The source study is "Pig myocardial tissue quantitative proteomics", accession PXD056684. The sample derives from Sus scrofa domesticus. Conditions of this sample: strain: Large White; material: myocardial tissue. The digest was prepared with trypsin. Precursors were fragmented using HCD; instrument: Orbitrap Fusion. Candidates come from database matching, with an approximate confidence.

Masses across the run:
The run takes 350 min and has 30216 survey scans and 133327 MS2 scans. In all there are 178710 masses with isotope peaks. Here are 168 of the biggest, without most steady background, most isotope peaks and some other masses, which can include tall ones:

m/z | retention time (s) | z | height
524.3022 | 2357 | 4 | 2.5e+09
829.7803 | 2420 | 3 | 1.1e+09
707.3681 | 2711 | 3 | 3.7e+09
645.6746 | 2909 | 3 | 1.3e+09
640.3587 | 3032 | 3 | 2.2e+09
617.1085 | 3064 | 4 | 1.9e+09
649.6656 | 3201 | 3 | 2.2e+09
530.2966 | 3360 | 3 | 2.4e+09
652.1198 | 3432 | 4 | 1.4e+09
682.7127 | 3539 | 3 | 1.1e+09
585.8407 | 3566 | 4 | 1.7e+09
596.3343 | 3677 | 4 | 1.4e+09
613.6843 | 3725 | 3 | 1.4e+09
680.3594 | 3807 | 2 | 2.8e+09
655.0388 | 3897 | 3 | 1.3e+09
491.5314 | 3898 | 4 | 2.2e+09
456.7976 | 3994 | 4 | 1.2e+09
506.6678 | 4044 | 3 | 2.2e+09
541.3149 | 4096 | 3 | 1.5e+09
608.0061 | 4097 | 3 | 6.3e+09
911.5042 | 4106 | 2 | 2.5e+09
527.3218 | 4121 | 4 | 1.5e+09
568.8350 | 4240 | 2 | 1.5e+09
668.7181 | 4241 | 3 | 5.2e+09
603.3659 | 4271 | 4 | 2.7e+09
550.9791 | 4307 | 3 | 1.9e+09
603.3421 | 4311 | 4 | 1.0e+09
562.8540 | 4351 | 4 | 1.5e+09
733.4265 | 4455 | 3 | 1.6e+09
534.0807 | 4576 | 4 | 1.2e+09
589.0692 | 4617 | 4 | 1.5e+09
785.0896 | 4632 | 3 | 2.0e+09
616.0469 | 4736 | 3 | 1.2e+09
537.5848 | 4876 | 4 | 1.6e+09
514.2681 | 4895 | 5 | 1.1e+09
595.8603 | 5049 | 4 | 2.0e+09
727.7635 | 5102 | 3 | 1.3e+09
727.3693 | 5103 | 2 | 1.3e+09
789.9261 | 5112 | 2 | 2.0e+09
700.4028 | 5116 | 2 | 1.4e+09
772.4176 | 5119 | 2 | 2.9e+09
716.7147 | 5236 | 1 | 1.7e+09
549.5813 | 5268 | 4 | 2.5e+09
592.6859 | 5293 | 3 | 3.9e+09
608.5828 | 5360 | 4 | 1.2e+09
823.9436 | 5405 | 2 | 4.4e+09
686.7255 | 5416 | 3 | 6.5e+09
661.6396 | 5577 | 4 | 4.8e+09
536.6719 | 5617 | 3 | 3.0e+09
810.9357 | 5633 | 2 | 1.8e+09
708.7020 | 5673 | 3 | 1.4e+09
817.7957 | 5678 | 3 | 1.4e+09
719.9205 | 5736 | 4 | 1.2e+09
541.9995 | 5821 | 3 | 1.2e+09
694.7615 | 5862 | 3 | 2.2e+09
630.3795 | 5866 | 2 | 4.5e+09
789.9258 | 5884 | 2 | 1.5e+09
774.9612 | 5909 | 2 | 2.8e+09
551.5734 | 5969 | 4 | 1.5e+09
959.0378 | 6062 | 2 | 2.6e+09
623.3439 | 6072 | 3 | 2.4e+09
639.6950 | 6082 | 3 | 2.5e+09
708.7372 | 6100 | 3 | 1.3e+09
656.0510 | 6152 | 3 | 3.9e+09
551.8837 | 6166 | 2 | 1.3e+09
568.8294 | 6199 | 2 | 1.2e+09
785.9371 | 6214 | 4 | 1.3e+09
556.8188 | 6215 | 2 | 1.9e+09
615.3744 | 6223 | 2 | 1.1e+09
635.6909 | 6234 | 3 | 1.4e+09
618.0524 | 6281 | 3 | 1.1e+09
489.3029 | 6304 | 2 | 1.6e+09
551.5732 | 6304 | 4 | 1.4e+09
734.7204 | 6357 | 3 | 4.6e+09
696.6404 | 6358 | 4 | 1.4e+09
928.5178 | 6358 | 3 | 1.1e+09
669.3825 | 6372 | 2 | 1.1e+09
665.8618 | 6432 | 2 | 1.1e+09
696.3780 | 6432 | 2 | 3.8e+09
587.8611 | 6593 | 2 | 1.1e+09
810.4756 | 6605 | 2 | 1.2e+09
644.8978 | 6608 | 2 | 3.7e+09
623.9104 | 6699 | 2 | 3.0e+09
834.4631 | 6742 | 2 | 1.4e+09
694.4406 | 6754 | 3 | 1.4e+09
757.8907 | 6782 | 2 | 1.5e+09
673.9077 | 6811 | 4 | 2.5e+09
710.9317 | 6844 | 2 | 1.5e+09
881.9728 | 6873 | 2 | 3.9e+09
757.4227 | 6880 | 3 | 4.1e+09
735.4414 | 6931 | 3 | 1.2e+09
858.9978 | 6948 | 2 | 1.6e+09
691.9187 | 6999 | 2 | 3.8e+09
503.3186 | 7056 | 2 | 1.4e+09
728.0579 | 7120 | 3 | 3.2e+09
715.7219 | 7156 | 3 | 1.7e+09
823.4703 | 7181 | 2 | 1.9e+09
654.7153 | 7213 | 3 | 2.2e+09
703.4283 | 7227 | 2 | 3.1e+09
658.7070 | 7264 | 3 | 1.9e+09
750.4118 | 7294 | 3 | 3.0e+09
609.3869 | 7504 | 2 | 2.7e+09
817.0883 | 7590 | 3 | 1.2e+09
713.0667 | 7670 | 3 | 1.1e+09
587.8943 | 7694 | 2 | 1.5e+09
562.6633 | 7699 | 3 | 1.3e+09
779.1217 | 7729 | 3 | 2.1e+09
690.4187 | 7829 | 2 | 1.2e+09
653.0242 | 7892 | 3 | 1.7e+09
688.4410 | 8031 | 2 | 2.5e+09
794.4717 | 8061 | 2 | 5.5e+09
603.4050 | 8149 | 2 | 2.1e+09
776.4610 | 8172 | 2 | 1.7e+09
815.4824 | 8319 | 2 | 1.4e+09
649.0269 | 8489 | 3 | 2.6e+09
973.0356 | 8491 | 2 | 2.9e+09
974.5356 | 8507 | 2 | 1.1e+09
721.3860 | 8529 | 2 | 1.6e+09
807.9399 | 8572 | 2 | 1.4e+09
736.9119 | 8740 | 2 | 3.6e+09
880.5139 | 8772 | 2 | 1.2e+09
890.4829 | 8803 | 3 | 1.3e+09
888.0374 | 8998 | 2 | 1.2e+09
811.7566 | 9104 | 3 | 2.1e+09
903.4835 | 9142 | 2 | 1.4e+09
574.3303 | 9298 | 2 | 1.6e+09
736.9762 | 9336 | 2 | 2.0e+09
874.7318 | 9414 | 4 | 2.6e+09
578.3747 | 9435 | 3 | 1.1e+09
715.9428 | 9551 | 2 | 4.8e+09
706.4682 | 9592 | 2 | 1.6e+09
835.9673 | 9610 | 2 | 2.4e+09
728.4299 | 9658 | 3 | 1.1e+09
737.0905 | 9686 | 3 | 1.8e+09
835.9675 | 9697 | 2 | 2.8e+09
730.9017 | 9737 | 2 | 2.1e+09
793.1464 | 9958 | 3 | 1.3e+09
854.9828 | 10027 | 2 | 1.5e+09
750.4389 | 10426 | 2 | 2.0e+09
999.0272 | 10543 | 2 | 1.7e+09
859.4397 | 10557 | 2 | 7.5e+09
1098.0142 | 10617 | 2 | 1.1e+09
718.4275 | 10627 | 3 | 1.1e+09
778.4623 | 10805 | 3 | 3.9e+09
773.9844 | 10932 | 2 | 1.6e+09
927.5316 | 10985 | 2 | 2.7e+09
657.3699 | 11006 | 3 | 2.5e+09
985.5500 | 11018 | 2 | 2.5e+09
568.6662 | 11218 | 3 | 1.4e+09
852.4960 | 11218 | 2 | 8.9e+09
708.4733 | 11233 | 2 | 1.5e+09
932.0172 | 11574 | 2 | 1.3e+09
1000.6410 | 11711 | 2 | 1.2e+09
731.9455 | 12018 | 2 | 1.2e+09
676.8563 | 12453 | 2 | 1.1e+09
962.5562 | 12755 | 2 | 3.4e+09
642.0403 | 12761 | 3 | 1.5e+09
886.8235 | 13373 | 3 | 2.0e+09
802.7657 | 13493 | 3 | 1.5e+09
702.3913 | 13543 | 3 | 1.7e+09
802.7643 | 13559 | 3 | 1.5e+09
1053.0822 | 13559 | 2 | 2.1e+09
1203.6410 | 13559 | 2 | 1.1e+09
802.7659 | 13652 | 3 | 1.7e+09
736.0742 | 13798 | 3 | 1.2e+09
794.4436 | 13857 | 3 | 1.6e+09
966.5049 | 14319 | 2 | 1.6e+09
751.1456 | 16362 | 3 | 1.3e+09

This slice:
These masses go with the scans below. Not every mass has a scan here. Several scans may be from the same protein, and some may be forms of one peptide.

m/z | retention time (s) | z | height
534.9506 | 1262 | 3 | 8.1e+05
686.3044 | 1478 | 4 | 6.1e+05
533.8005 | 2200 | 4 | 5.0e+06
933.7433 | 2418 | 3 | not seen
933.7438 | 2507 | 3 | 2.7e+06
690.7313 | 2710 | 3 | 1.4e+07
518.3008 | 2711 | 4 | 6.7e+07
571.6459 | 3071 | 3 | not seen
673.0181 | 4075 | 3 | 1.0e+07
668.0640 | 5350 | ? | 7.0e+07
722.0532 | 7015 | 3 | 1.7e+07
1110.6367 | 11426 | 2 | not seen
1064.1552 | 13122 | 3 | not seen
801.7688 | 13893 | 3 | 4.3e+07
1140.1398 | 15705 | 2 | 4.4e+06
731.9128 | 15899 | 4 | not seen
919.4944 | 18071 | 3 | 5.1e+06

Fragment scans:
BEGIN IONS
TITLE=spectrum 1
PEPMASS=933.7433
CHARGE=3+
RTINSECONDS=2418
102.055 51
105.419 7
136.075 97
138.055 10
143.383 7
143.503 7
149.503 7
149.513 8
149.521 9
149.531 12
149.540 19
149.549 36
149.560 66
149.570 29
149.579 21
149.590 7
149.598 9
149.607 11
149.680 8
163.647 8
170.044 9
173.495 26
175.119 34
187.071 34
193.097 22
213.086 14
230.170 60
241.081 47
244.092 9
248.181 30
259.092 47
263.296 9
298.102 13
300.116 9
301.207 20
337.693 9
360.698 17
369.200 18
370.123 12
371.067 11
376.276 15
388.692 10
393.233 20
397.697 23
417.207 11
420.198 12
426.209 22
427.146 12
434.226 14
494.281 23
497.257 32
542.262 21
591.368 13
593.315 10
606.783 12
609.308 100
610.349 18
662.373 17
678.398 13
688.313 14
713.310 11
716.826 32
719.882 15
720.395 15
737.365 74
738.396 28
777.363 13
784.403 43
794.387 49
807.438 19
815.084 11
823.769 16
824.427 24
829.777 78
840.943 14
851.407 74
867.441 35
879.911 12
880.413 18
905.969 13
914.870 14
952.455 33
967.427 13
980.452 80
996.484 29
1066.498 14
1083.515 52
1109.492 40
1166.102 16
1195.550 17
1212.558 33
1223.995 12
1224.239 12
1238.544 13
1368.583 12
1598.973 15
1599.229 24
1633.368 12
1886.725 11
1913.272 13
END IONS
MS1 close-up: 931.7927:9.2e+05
Top candidate: [TMT6plex]-YTDQGGEEEEGYESEEQLQH[Carbamidomethyl]R, probability 90%
From: Ubiquinone biosynthesis protein (A0A8D1WYD6)
Identified fragments: immonium E = 102.06; immonium Y = 136.08; y1+ = 175.12; int GE = 187.07; whole tag = 230.17; int EE-H2O = 241.08; int DQ = 244.09; int EE = 259.09; y2+ = 369.20; b1+ = 393.23; y6++ = 434.23; b2+ = 494.28; y3+ = 497.26; y8++ = 542.26; y4-NH3+ = 593.32; y9++ = 606.78; b3+ = 609.31; y10++ = 688.31; y11++ = 716.83; b4+ = 737.37; y5+ = 738.40; b5-NH3+ = 777.36; b5+ = 794.39; b6+ = 851.41; y6+ = 867.44; a7+ = 952.46; b7+ = 980.45; y7+ = 996.48; y8-NH3+ = 1066.50; y8+ = 1083.52; b8+ = 1109.49; y9+ = 1212.56; b9+ = 1238.54

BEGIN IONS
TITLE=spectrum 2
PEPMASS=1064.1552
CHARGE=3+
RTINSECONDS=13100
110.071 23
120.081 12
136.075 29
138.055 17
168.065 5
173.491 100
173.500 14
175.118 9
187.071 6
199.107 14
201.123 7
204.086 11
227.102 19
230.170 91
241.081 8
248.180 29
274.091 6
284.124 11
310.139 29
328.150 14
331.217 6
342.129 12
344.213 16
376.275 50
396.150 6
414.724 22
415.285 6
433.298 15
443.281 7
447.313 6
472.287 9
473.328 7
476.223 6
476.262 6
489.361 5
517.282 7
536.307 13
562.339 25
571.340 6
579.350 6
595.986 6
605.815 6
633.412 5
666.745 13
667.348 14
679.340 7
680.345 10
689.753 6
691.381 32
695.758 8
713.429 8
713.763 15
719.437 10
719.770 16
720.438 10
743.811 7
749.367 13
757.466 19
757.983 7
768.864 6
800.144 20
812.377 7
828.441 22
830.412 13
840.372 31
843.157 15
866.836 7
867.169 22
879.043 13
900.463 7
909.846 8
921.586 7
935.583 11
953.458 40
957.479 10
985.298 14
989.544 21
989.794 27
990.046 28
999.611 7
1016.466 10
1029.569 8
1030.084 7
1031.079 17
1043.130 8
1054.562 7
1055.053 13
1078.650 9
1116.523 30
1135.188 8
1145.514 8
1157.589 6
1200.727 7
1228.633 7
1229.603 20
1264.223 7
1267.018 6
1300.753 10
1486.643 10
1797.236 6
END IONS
Top candidate: no confident match

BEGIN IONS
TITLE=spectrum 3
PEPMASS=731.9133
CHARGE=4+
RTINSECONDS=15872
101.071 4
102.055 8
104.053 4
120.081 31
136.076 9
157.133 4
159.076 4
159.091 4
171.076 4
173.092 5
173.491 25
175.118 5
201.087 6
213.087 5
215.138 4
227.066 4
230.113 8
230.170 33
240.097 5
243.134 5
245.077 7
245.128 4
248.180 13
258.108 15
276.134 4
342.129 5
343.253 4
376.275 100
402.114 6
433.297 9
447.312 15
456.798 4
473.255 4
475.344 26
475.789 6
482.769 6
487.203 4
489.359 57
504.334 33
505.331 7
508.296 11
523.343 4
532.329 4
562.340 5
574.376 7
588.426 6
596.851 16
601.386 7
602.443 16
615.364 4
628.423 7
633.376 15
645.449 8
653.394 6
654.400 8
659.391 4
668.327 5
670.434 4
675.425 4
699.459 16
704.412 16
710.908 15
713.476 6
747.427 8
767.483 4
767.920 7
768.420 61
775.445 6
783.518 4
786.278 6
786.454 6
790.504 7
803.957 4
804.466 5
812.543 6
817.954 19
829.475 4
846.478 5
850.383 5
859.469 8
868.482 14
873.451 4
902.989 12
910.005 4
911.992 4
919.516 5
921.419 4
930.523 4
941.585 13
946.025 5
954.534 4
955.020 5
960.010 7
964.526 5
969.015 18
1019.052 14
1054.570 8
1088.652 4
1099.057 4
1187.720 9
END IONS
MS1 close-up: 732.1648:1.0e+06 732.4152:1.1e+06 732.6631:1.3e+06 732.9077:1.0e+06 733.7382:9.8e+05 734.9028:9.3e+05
Top candidate: [TMT6plex]-ILTAALEFVPAHGWTAEAIAEGAK[TMT6plex], probability 99%
From: Ubiquinone biosynthesis protein (A0A8D1WYD6)
Identified fragments: immonium E = 102.06; immonium F = 120.08; immonium W = 159.09; whole tag = 230.17; int AEG-H2O = 240.10; int AEG = 258.11; b1+ = 343.25; y1+ = 376.28; y2+ = 447.31; y3+ = 504.33; y4-H2O+ = 615.36; b4+ = 628.42; y4+ = 633.38; b5+ = 699.46; y5+ = 704.41; b13++ = 775.45; b6+ = 812.54; b14++ = 868.48; b15-H2O++ = 910.01; b7+ = 941.59; b16++ = 954.53; b17++ = 1019.05; b18++ = 1054.57; b8+ = 1088.65; b9+ = 1187.72

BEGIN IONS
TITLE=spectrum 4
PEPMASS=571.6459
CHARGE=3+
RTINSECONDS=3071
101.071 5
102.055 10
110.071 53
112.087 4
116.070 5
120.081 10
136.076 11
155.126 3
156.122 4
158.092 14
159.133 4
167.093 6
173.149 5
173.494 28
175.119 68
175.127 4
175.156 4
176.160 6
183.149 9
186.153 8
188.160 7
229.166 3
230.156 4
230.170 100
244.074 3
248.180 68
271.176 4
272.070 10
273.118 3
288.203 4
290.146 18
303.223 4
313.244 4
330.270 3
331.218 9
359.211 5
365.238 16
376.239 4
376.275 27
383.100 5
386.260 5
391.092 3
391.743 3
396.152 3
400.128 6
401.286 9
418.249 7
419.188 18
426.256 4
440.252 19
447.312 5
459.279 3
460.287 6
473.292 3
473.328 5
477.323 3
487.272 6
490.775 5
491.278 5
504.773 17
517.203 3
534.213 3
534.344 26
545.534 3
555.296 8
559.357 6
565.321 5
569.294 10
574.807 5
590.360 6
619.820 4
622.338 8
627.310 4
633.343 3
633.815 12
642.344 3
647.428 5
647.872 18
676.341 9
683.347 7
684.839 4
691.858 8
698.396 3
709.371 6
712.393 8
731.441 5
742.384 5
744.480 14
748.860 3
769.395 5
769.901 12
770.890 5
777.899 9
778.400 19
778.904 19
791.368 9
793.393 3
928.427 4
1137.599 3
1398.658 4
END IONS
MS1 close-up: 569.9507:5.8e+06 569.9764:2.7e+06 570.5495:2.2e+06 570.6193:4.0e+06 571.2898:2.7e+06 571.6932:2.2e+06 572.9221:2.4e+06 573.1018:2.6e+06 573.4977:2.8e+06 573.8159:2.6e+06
Top candidate: [TMT6plex]-TSFGSLK[TMT6plex]DEDR, probability 99%
From: NADH dehydrogenase [ubiquinone] flavoprotein 1, mitochondrial (NDUFV1, A0A8D1GLK1)
Identified fragments: immonium E = 102.06; immonium R-NH3 = 112.09; immonium F = 120.08; y1-NH3+ = 158.09; y1+ = 175.12; whole tag = 230.17; y2-NH3+ = 273.12; y2+ = 290.15; a1+ = 303.22; b1+ = 331.22; b2+ = 418.25; y3+ = 419.19; y4+ = 534.21; b3+ = 565.32; y8++ = 574.81; b7++ = 590.36; b4+ = 622.34; b8++ = 647.87; y10-NH3++ = 683.35; y10++ = 691.86; b5+ = 709.37; b9++ = 712.39; b10++ = 769.90

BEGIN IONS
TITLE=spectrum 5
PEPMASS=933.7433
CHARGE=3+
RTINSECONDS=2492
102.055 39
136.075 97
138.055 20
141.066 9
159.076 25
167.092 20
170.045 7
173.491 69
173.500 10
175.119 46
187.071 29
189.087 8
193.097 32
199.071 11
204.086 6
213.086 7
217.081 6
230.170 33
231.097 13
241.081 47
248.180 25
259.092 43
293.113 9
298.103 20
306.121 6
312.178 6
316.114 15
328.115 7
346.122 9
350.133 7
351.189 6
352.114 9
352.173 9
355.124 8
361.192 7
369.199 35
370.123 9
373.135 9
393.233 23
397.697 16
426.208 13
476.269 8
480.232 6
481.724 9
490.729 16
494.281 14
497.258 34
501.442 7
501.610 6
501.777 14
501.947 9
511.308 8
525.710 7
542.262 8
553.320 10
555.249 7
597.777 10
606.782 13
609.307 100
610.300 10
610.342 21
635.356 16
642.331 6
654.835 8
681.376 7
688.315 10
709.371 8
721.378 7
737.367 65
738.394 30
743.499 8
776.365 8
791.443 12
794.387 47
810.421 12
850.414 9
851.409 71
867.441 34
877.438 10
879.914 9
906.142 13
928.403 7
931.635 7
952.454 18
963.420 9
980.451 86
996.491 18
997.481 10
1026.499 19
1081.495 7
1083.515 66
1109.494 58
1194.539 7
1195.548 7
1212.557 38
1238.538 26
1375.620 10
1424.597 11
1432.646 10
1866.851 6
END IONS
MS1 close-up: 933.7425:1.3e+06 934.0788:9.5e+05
Same precursor as scan 1. Recurring here: that scan's y5+, y6+, y7+, y8+, y8++, y9+, y9++ and y10++.
Top candidate: [TMT6plex]-YTDQGGEEEEGYESEEQLQH[Carbamidomethyl]R, probability 75%
From: Ubiquinone biosynthesis protein (A0A8D1WYD6), if the peptide is right
Identified fragments: immonium E = 102.06; immonium Y = 136.08; int GE-CO = 159.08; y1+ = 175.12; int GE = 187.07; int TD-CO = 189.09; int TD-H2O = 199.07; int TD = 217.08; whole tag = 230.17; int EE-CO = 231.10; int EE-H2O = 241.08; int EE = 259.09; int YE = 293.11; int GEE-H2O = 298.10; int GEE = 316.11; int ESE-H2O = 328.12; int ESE = 346.12; int EGY = 350.13; y2-H2O+ = 351.19; y2-NH3+ = 352.17; y5-NH3++ = 361.19; y2+ = 369.20; int GGEE = 373.14; b1+ = 393.23; b2-H2O+ = 476.27; y3-NH3+ = 480.23; b2+ = 494.28; y3+ = 497.26; y8++ = 542.26; y9-H2O++ = 597.78; y9++ = 606.78; b3+ = 609.31; y4+ = 610.34; y10++ = 688.32; a4+ = 709.37; y5-NH3+ = 721.38; b4+ = 737.37; y5+ = 738.39; b5+ = 794.39; y6-NH3+ = 850.41; b6+ = 851.41; y6+ = 867.44; a7+ = 952.45; b7-NH3+ = 963.42; b7+ = 980.45; y7+ = 996.49; a8+ = 1081.50; y8+ = 1083.52; b8+ = 1109.49; y9-H2O+ = 1194.54; y9-H2O+ M+1 = 1195.55; y9+ = 1212.56; b9+ = 1238.54; y10+ = 1375.62; b11+ = 1424.60; y11+ = 1432.65

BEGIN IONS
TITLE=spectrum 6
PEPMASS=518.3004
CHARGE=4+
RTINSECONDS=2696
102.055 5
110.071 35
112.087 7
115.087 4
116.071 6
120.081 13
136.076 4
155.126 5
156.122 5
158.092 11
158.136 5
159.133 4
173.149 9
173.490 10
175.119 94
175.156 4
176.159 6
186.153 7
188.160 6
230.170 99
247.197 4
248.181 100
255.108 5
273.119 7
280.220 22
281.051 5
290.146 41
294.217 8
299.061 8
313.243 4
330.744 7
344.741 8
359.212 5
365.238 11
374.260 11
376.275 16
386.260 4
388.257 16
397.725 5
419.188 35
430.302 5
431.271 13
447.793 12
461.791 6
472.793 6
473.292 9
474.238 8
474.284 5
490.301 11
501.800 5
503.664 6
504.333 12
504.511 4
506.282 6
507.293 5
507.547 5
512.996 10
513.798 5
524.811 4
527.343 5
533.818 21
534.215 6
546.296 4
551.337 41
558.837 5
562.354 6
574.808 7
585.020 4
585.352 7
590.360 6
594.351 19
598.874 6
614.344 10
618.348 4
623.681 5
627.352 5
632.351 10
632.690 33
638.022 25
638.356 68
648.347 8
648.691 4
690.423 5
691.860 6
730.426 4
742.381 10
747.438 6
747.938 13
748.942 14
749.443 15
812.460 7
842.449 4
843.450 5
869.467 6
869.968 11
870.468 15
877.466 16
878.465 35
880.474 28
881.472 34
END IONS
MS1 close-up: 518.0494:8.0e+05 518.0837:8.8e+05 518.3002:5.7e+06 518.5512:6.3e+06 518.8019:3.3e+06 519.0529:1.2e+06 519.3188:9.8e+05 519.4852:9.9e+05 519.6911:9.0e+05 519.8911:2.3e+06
Compared with scan 4, the neutral mass is about 357.26 Da heavier. The peaks in common include that scan's y1+, y2+, y3+, y4+, y8++ and y10++.
Top candidate: [TMT6plex]-K[TMT6plex]TSFGSLK[TMT6plex]DEDR, probability 99%
From: NADH dehydrogenase [ubiquinone] flavoprotein 1, mitochondrial (NDUFV1, A0A8D1GLK1)
Identified fragments: immonium E = 102.06; immonium R-NH3 = 112.09; immonium F = 120.08; y1-NH3+ = 158.09; y1+ = 175.12; whole tag = 230.17; y2-NH3+ = 273.12; y2+ = 290.15; b1++ = 294.22; b2++ = 344.74; b3++ = 388.26; y3+ = 419.19; b4++ = 461.79; b5++ = 490.30; b8+++ = 513.00; p-H2O++++ = 513.80; b6-H2O++ = 524.81; b6++ = 533.82; y4+ = 534.22; y7++ = 546.30; b9+++ = 551.34; y8++ = 574.81; b7++ = 590.36; b10+++ = 594.35; b11+++ = 632.69; y9++ = 648.35; y10++ = 691.86; y11++ = 742.38

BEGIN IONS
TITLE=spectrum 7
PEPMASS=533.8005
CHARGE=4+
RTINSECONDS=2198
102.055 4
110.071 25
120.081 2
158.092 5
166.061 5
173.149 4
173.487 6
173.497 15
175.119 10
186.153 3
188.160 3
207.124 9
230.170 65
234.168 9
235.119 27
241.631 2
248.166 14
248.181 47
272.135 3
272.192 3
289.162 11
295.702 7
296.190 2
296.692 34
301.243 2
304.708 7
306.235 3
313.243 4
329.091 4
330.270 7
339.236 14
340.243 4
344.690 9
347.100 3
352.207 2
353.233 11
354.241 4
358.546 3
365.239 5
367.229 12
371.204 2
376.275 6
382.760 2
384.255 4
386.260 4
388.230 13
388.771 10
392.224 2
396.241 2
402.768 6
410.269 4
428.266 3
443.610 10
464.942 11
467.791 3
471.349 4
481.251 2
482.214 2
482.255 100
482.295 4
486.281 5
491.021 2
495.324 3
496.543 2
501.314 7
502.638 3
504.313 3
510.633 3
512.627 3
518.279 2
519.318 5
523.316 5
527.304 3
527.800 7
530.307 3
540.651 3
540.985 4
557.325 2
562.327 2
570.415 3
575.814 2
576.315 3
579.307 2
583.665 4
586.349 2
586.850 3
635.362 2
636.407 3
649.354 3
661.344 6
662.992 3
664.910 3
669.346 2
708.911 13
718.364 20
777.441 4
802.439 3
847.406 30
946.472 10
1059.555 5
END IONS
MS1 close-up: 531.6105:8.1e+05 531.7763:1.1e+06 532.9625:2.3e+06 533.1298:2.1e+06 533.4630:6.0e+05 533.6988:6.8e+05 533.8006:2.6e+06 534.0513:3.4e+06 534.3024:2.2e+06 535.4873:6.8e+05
Top candidate: [TMT6plex]-HDPHK[TMT6plex]LVEGC[Carbamidomethyl]LVGGR, probability 99%
From: NADH dehydrogenase [ubiquinone] flavoprotein 1, mitochondrial (NDUFV1, A0A8D1GLK1)
Identified fragments: immonium E = 102.06; immonium H = 110.07; y1-NH3+ = 158.09; y1+ = 175.12; whole tag = 230.17; b2++ = 241.63; y3-NH3+ = 272.14; y3+ = 289.16; int EGC[Carbamidomethyl]-H2O = 329.09; a1+ = 339.24; int EGC[Carbamidomethyl] = 347.10; b5+++ = 358.55; b1+ = 367.23; y4-NH3+ = 371.20; y4+ = 388.23; b6+++ = 396.24; b2+ = 482.26; y5+ = 501.31; int K[TMT6plex]LV = 570.42; b3+ = 579.31; y6+ = 661.34; y11++ = 708.91; y7+ = 718.36; y12++ = 777.44; y8+ = 847.41; y9+ = 946.47; y10+ = 1059.56

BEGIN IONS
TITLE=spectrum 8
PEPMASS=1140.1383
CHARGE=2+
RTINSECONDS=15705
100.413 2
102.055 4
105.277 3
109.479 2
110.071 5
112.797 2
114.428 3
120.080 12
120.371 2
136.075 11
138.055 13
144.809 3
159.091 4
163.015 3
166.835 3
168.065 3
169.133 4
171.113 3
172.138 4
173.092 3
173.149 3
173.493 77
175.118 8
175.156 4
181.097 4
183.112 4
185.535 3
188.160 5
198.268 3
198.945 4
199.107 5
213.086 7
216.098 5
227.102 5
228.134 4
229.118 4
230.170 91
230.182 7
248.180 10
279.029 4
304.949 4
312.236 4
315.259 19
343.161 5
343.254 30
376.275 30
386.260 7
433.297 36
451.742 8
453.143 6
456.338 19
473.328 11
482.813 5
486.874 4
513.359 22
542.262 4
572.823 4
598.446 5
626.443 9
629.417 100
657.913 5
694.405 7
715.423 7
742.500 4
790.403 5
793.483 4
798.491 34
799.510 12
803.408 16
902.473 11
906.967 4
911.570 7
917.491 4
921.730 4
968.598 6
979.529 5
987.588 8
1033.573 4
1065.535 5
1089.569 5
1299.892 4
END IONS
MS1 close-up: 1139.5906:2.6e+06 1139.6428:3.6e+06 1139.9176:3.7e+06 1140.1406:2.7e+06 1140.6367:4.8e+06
Top candidate: no confident match
Seems to contain ions of: [TMT6plex]-ILGLGDLGC[Carbamidomethyl]YGMGIPVGK[TMT6plex] [z=2] - y1+ = 376.28; y2+ = 433.30; b2+ = 456.34; b3+ = 513.36; b4+ = 626.44; y4+ = 629.42; y5+ = 742.50; b6+ = 798.49; b7+ = 911.57; b8+ = 968.60; y8+ = 987.59

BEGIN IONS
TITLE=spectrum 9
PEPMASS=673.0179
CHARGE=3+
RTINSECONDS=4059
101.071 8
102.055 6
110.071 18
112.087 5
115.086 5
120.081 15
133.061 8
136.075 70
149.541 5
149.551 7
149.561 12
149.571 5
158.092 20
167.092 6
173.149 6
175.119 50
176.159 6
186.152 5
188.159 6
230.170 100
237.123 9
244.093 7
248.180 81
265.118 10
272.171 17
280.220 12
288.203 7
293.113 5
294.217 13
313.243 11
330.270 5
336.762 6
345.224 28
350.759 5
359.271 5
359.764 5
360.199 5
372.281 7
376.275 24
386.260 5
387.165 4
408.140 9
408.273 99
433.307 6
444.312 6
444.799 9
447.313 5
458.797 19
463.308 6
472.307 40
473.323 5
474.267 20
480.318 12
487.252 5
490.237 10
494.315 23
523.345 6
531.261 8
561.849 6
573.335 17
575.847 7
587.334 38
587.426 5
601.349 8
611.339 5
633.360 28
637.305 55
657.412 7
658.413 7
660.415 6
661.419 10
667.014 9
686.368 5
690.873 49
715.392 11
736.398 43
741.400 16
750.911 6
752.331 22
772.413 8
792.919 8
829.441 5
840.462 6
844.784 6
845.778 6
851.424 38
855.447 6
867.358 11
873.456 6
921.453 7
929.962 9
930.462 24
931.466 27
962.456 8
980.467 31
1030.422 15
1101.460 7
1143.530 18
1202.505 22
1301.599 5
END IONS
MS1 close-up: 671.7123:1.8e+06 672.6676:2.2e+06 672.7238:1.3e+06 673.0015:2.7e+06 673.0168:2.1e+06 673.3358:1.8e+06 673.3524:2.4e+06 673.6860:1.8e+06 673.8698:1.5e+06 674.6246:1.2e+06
Top candidate: [TMT6plex]-K[TMT6plex]LDTAYDDFGNSGR, probability 99%
From: Dipeptidyl peptidase 1 (A0A8D1JRG7)
Identified fragments: immonium R-NH3 = 112.09; immonium F = 120.08; immonium Y = 136.08; y1-NH3+ = 158.09; y1+ = 175.12; whole tag = 230.17; b1++ = 294.22; b2++ = 350.76; b3++ = 408.27; b4++ = 458.80; y5+ = 490.24; b5++ = 494.32; b6++ = 575.85; b1+ = 587.43; b7++ = 633.36; y6+ = 637.31; p-H2O+++ = 667.01; b8++ = 690.87; y7+ = 752.33; b10++ = 792.92; y8+ = 867.36; y9+ = 1030.42; y10+ = 1101.46; y11+ = 1202.51

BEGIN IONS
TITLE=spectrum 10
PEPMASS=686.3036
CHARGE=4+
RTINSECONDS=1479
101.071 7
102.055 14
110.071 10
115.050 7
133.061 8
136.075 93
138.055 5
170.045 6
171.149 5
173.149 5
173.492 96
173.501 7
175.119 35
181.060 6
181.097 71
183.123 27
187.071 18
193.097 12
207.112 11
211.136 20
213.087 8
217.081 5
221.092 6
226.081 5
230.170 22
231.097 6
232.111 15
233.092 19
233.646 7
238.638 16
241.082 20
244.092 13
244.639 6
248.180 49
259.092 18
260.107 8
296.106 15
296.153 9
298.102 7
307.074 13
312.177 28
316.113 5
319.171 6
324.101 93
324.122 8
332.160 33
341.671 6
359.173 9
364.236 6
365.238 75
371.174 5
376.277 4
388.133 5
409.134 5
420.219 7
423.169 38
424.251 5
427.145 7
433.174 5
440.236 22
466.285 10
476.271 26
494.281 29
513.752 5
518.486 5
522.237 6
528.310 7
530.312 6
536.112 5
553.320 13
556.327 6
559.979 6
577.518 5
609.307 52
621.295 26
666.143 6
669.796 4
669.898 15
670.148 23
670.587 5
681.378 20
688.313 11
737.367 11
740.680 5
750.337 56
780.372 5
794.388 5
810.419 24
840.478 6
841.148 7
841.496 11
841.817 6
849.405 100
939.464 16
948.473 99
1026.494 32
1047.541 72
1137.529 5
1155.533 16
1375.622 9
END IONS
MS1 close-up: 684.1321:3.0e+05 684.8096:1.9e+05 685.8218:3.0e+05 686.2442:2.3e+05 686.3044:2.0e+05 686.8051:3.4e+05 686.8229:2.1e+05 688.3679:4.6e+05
Compared with scan 1, the neutral mass is about 57.02 Da lighter. Recurring here: that scan's b2+, b3+, b4+, b5+ and y1+. Moved by the same mass: that scan's y2+ to 312.18, y3+ to 440.24, y5+ to 681.38, y6+ to 810.42, y7+ to 939.46.
Top candidate: [TMT6plex]-YTDQGGEEEEGYESEEQLQHR, probability 99%
From: Ubiquinone biosynthesis protein (A0A8D1WYD6)
Identified fragments: immonium Q = 101.07; immonium E = 102.06; immonium H = 110.07; immonium Y = 136.08; y1+ = 175.12; int GGE-H2O = 226.08; whole tag = 230.17; int GGE = 244.09; int GEE-H2O = 298.10; y2+ = 312.18; int GEE = 316.11; a1+ = 365.24; int EEE = 388.13; y3+ = 440.24; a2+ = 466.29; b2-H2O+ = 476.27; b2+ = 494.28; y8++ = 513.75; y4+ = 553.32; b3+ = 609.31; y5+ = 681.38; y11++ = 688.31; b4+ = 737.37; b5+ = 794.39; y6+ = 810.42; y7+ = 939.46; y8+ = 1026.49; y9-H2O+ = 1137.53; y9+ = 1155.53; y11+ = 1375.62

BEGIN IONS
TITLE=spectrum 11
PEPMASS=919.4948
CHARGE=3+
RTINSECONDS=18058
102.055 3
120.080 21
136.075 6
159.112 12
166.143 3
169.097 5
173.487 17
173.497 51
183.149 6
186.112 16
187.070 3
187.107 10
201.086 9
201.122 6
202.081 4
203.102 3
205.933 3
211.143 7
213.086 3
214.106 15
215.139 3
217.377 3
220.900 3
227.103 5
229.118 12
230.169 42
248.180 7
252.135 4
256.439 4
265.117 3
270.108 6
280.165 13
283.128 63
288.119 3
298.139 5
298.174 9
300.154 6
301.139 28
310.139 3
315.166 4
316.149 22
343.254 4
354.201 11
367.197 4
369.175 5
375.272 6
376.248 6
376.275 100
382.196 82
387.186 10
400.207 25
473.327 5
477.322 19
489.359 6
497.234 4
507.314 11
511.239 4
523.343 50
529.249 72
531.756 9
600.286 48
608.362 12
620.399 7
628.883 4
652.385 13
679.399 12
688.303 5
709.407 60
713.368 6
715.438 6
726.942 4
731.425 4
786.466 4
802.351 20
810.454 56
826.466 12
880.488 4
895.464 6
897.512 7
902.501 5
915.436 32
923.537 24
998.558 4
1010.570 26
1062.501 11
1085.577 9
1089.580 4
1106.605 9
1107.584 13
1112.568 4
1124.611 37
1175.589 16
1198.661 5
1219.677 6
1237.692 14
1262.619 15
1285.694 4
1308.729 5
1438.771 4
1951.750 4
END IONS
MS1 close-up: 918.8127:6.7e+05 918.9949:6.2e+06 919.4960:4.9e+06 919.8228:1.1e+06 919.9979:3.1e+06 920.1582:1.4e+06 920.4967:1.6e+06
Top candidate: [TMT6plex]-NNNDNIFLSPLSISTAFAMTK[TMT6plex], probability 90%
From: Antithrombin-III (SERPINC1, P41361, Bos taurus), a common contaminant
Identified fragments: immonium F = 120.08; whole tag = 230.17; y1+ = 376.28; y2+ = 477.32; y3+ = 608.36; y4+ = 679.40; y5+ = 826.47; y6-NH3+ = 880.49; y6+ = 897.51; y7+ = 998.56; y8+ = 1085.58; y9+ = 1198.66; y10+ = 1285.69

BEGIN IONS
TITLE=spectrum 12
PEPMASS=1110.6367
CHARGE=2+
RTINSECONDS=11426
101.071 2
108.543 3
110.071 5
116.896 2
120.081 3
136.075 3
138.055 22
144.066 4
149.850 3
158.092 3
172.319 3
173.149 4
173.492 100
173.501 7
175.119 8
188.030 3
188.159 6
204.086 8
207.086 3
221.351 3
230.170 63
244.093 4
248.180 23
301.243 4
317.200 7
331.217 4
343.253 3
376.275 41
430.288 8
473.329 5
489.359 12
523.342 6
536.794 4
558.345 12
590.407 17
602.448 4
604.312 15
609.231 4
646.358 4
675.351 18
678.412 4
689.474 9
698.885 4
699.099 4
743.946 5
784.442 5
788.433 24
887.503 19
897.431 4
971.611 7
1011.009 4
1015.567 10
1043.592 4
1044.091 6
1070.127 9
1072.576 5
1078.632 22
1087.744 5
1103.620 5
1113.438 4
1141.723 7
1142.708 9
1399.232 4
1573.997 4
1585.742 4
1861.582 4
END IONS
Top candidate: [TMT6plex]-STGEALVQGLM[Oxidation]GAAVTLK[TMT6plex], probability 99%
From: Ubiquinone biosynthesis protein (A0A8D1WYD6)
Identified fragments: immonium Q = 101.07; whole tag = 230.17; b1+ = 317.20; y1+ = 376.28; y2+ = 489.36; y3+ = 590.41; b4+ = 604.31; b5+ = 675.35; y4+ = 689.47; b6+ = 788.43; b7+ = 887.50; y8-CH4SO+ = 971.61; b8+ = 1015.57; b9+ = 1072.58; p-CH4SO++ = 1078.63

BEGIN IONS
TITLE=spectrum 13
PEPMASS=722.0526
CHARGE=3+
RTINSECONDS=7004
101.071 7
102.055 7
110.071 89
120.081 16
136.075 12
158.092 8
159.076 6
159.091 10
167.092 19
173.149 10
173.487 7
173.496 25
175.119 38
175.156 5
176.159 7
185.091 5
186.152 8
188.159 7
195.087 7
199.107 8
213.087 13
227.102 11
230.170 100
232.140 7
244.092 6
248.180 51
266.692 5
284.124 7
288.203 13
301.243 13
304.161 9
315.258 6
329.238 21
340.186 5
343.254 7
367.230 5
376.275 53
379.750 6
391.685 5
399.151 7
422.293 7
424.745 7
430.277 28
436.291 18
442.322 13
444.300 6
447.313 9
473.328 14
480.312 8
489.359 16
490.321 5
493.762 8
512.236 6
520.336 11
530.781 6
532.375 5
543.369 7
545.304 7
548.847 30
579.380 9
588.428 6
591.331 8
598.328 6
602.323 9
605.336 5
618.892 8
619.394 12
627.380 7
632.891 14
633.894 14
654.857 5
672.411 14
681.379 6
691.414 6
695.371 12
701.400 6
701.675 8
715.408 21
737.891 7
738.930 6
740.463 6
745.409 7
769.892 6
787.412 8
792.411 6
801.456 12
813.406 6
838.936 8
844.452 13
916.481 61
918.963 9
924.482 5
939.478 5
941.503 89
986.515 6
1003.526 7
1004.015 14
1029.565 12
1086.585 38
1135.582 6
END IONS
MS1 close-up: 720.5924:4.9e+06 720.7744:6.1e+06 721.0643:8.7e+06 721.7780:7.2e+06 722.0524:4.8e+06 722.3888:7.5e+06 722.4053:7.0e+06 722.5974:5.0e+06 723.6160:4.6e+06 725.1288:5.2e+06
Top candidate: [TMT6plex]-VLTEEDIGHPEIGDAIAR, probability 99%
From: Farnesyl pyrophosphate synthase (A0A481DNJ7)
Identified fragments: immonium E = 102.06; immonium H = 110.07; y1-NH3+ = 158.09; y1+ = 175.12; whole tag = 230.17; int GDA = 244.09; a1+ = 301.24; b1+ = 329.24; int PEI = 340.19; y4+ = 430.28; b2+ = 442.32; int PEIGD = 512.24; y10-H2O++ = 530.78; b3+ = 543.37; y5+ = 545.30; y6+ = 602.32; b4+ = 672.41; y7+ = 715.41; b5+ = 801.46; y8+ = 844.45; b6+ = 916.48; y9-NH3+ = 924.48; y9+ = 941.50; b17-H2O++ = 986.52; b7+ = 1029.57; b8+ = 1086.59; y11+ = 1135.58

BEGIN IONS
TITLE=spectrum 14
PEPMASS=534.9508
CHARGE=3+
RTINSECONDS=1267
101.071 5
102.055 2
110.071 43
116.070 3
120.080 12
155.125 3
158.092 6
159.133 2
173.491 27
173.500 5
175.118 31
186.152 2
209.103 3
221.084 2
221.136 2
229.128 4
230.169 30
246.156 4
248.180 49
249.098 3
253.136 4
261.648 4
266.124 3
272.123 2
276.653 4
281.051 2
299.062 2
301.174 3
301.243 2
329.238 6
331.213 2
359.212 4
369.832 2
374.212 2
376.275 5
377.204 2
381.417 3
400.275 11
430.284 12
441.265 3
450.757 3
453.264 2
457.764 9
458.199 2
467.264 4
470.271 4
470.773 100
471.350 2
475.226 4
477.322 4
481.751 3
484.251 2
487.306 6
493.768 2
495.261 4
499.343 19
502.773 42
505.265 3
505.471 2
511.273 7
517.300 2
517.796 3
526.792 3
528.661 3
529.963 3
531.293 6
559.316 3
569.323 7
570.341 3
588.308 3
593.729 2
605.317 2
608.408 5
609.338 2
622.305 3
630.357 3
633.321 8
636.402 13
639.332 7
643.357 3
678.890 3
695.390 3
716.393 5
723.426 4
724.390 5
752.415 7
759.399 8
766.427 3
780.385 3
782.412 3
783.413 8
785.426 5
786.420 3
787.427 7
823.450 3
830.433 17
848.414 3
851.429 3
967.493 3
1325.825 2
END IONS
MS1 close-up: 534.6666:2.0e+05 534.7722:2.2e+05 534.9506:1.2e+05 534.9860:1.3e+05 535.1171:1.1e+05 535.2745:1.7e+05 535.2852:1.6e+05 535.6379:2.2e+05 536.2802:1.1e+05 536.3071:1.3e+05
Top candidate: [TMT6plex]-M[Oxidation]QQFALQHQAR, probability 99%
From: NADH dehydrogenase [ubiquinone] flavoprotein 1, mitochondrial (NDUFV1, A0A8D1GLK1)
Identified fragments: immonium Q = 101.07; immonium H = 110.07; immonium F = 120.08; y1-NH3+ = 158.09; y1+ = 175.12; y2-NH3+ = 229.13; whole tag = 230.17; y2+ = 246.16; y3+ = 374.21; b1+ = 377.20; b2-CH4SO+ = 441.27; int QQFA = 475.23; b2+ = 505.27; y4+ = 511.27; b3-CH4SO+ = 569.32; y5-NH3+ = 622.31; b3+ = 633.32; y5+ = 639.33; b4-CH4SO+ = 716.39; y6+ = 752.42; b4+ = 780.39; b5-CH4SO+ = 787.43; y7+ = 823.45; b5+ = 851.43

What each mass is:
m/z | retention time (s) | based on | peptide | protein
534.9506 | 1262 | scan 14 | [TMT6plex]-M[Oxidation]QQFALQHQAR | NDUFV1
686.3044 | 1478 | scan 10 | [TMT6plex]-YTDQGGEEEEGYESEEQLQHR | Ubiquinone biosynthesis protein (A0A8D1WYD6)
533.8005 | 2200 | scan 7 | [TMT6plex]-HDPHK[TMT6plex]LVEGC[Carbamidomethyl]LVGGR | NDUFV1
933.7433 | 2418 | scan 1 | [TMT6plex]-YTDQGGEEEEGYESEEQLQH[Carbamidomethyl]R | Ubiquinone biosynthesis protein (A0A8D1WYD6)
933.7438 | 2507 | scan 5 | [TMT6plex]-YTDQGGEEEEGYESEEQLQH[Carbamidomethyl]R (uncertain) | Ubiquinone biosynthesis protein (A0A8D1WYD6), if the peptide is right
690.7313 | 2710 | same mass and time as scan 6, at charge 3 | [TMT6plex]-K[TMT6plex]TSFGSLK[TMT6plex]DEDR | NDUFV1
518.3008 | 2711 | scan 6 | [TMT6plex]-K[TMT6plex]TSFGSLK[TMT6plex]DEDR | NDUFV1
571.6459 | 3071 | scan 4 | [TMT6plex]-TSFGSLK[TMT6plex]DEDR | NDUFV1
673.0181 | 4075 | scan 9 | [TMT6plex]-K[TMT6plex]LDTAYDDFGNSGR | Dipeptidyl peptidase 1 (A0A8D1JRG7)
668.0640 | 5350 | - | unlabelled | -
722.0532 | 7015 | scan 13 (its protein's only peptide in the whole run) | [TMT6plex]-VLTEEDIGHPEIGDAIAR | Farnesyl pyrophosphate synthase (A0A481DNJ7) (rests on one peptide)
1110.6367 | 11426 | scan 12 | [TMT6plex]-STGEALVQGLM[Oxidation]GAAVTLK[TMT6plex] | Ubiquinone biosynthesis protein (A0A8D1WYD6)
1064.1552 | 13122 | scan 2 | unlabelled | -
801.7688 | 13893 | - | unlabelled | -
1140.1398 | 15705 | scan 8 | unlabelled | -
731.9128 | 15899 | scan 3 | [TMT6plex]-ILTAALEFVPAHGWTAEAIAEGAK[TMT6plex] | Ubiquinone biosynthesis protein (A0A8D1WYD6)
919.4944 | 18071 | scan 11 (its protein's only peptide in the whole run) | [TMT6plex]-NNNDNIFLSPLSISTAFAMTK[TMT6plex] | SERPINC1 of Bos taurus, a contaminant (rests on one peptide)

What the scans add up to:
- Scans 1, 3, 10 and 12: 3 peptides of Ubiquinone biosynthesis protein (A0A8D1WYD6). These scans cover residues 177-221 and 387-404 of its 413 residues. Scan 5 may belong here too.
- Scans 4, 6, 7 and 14: 4 peptides of NADH dehydrogenase [ubiquinone] flavoprotein 1, mitochondrial (NDUFV1, A0A8D1GLK1). These scans cover residues 29-40, 133-147 and 450-460 of its 464 residues.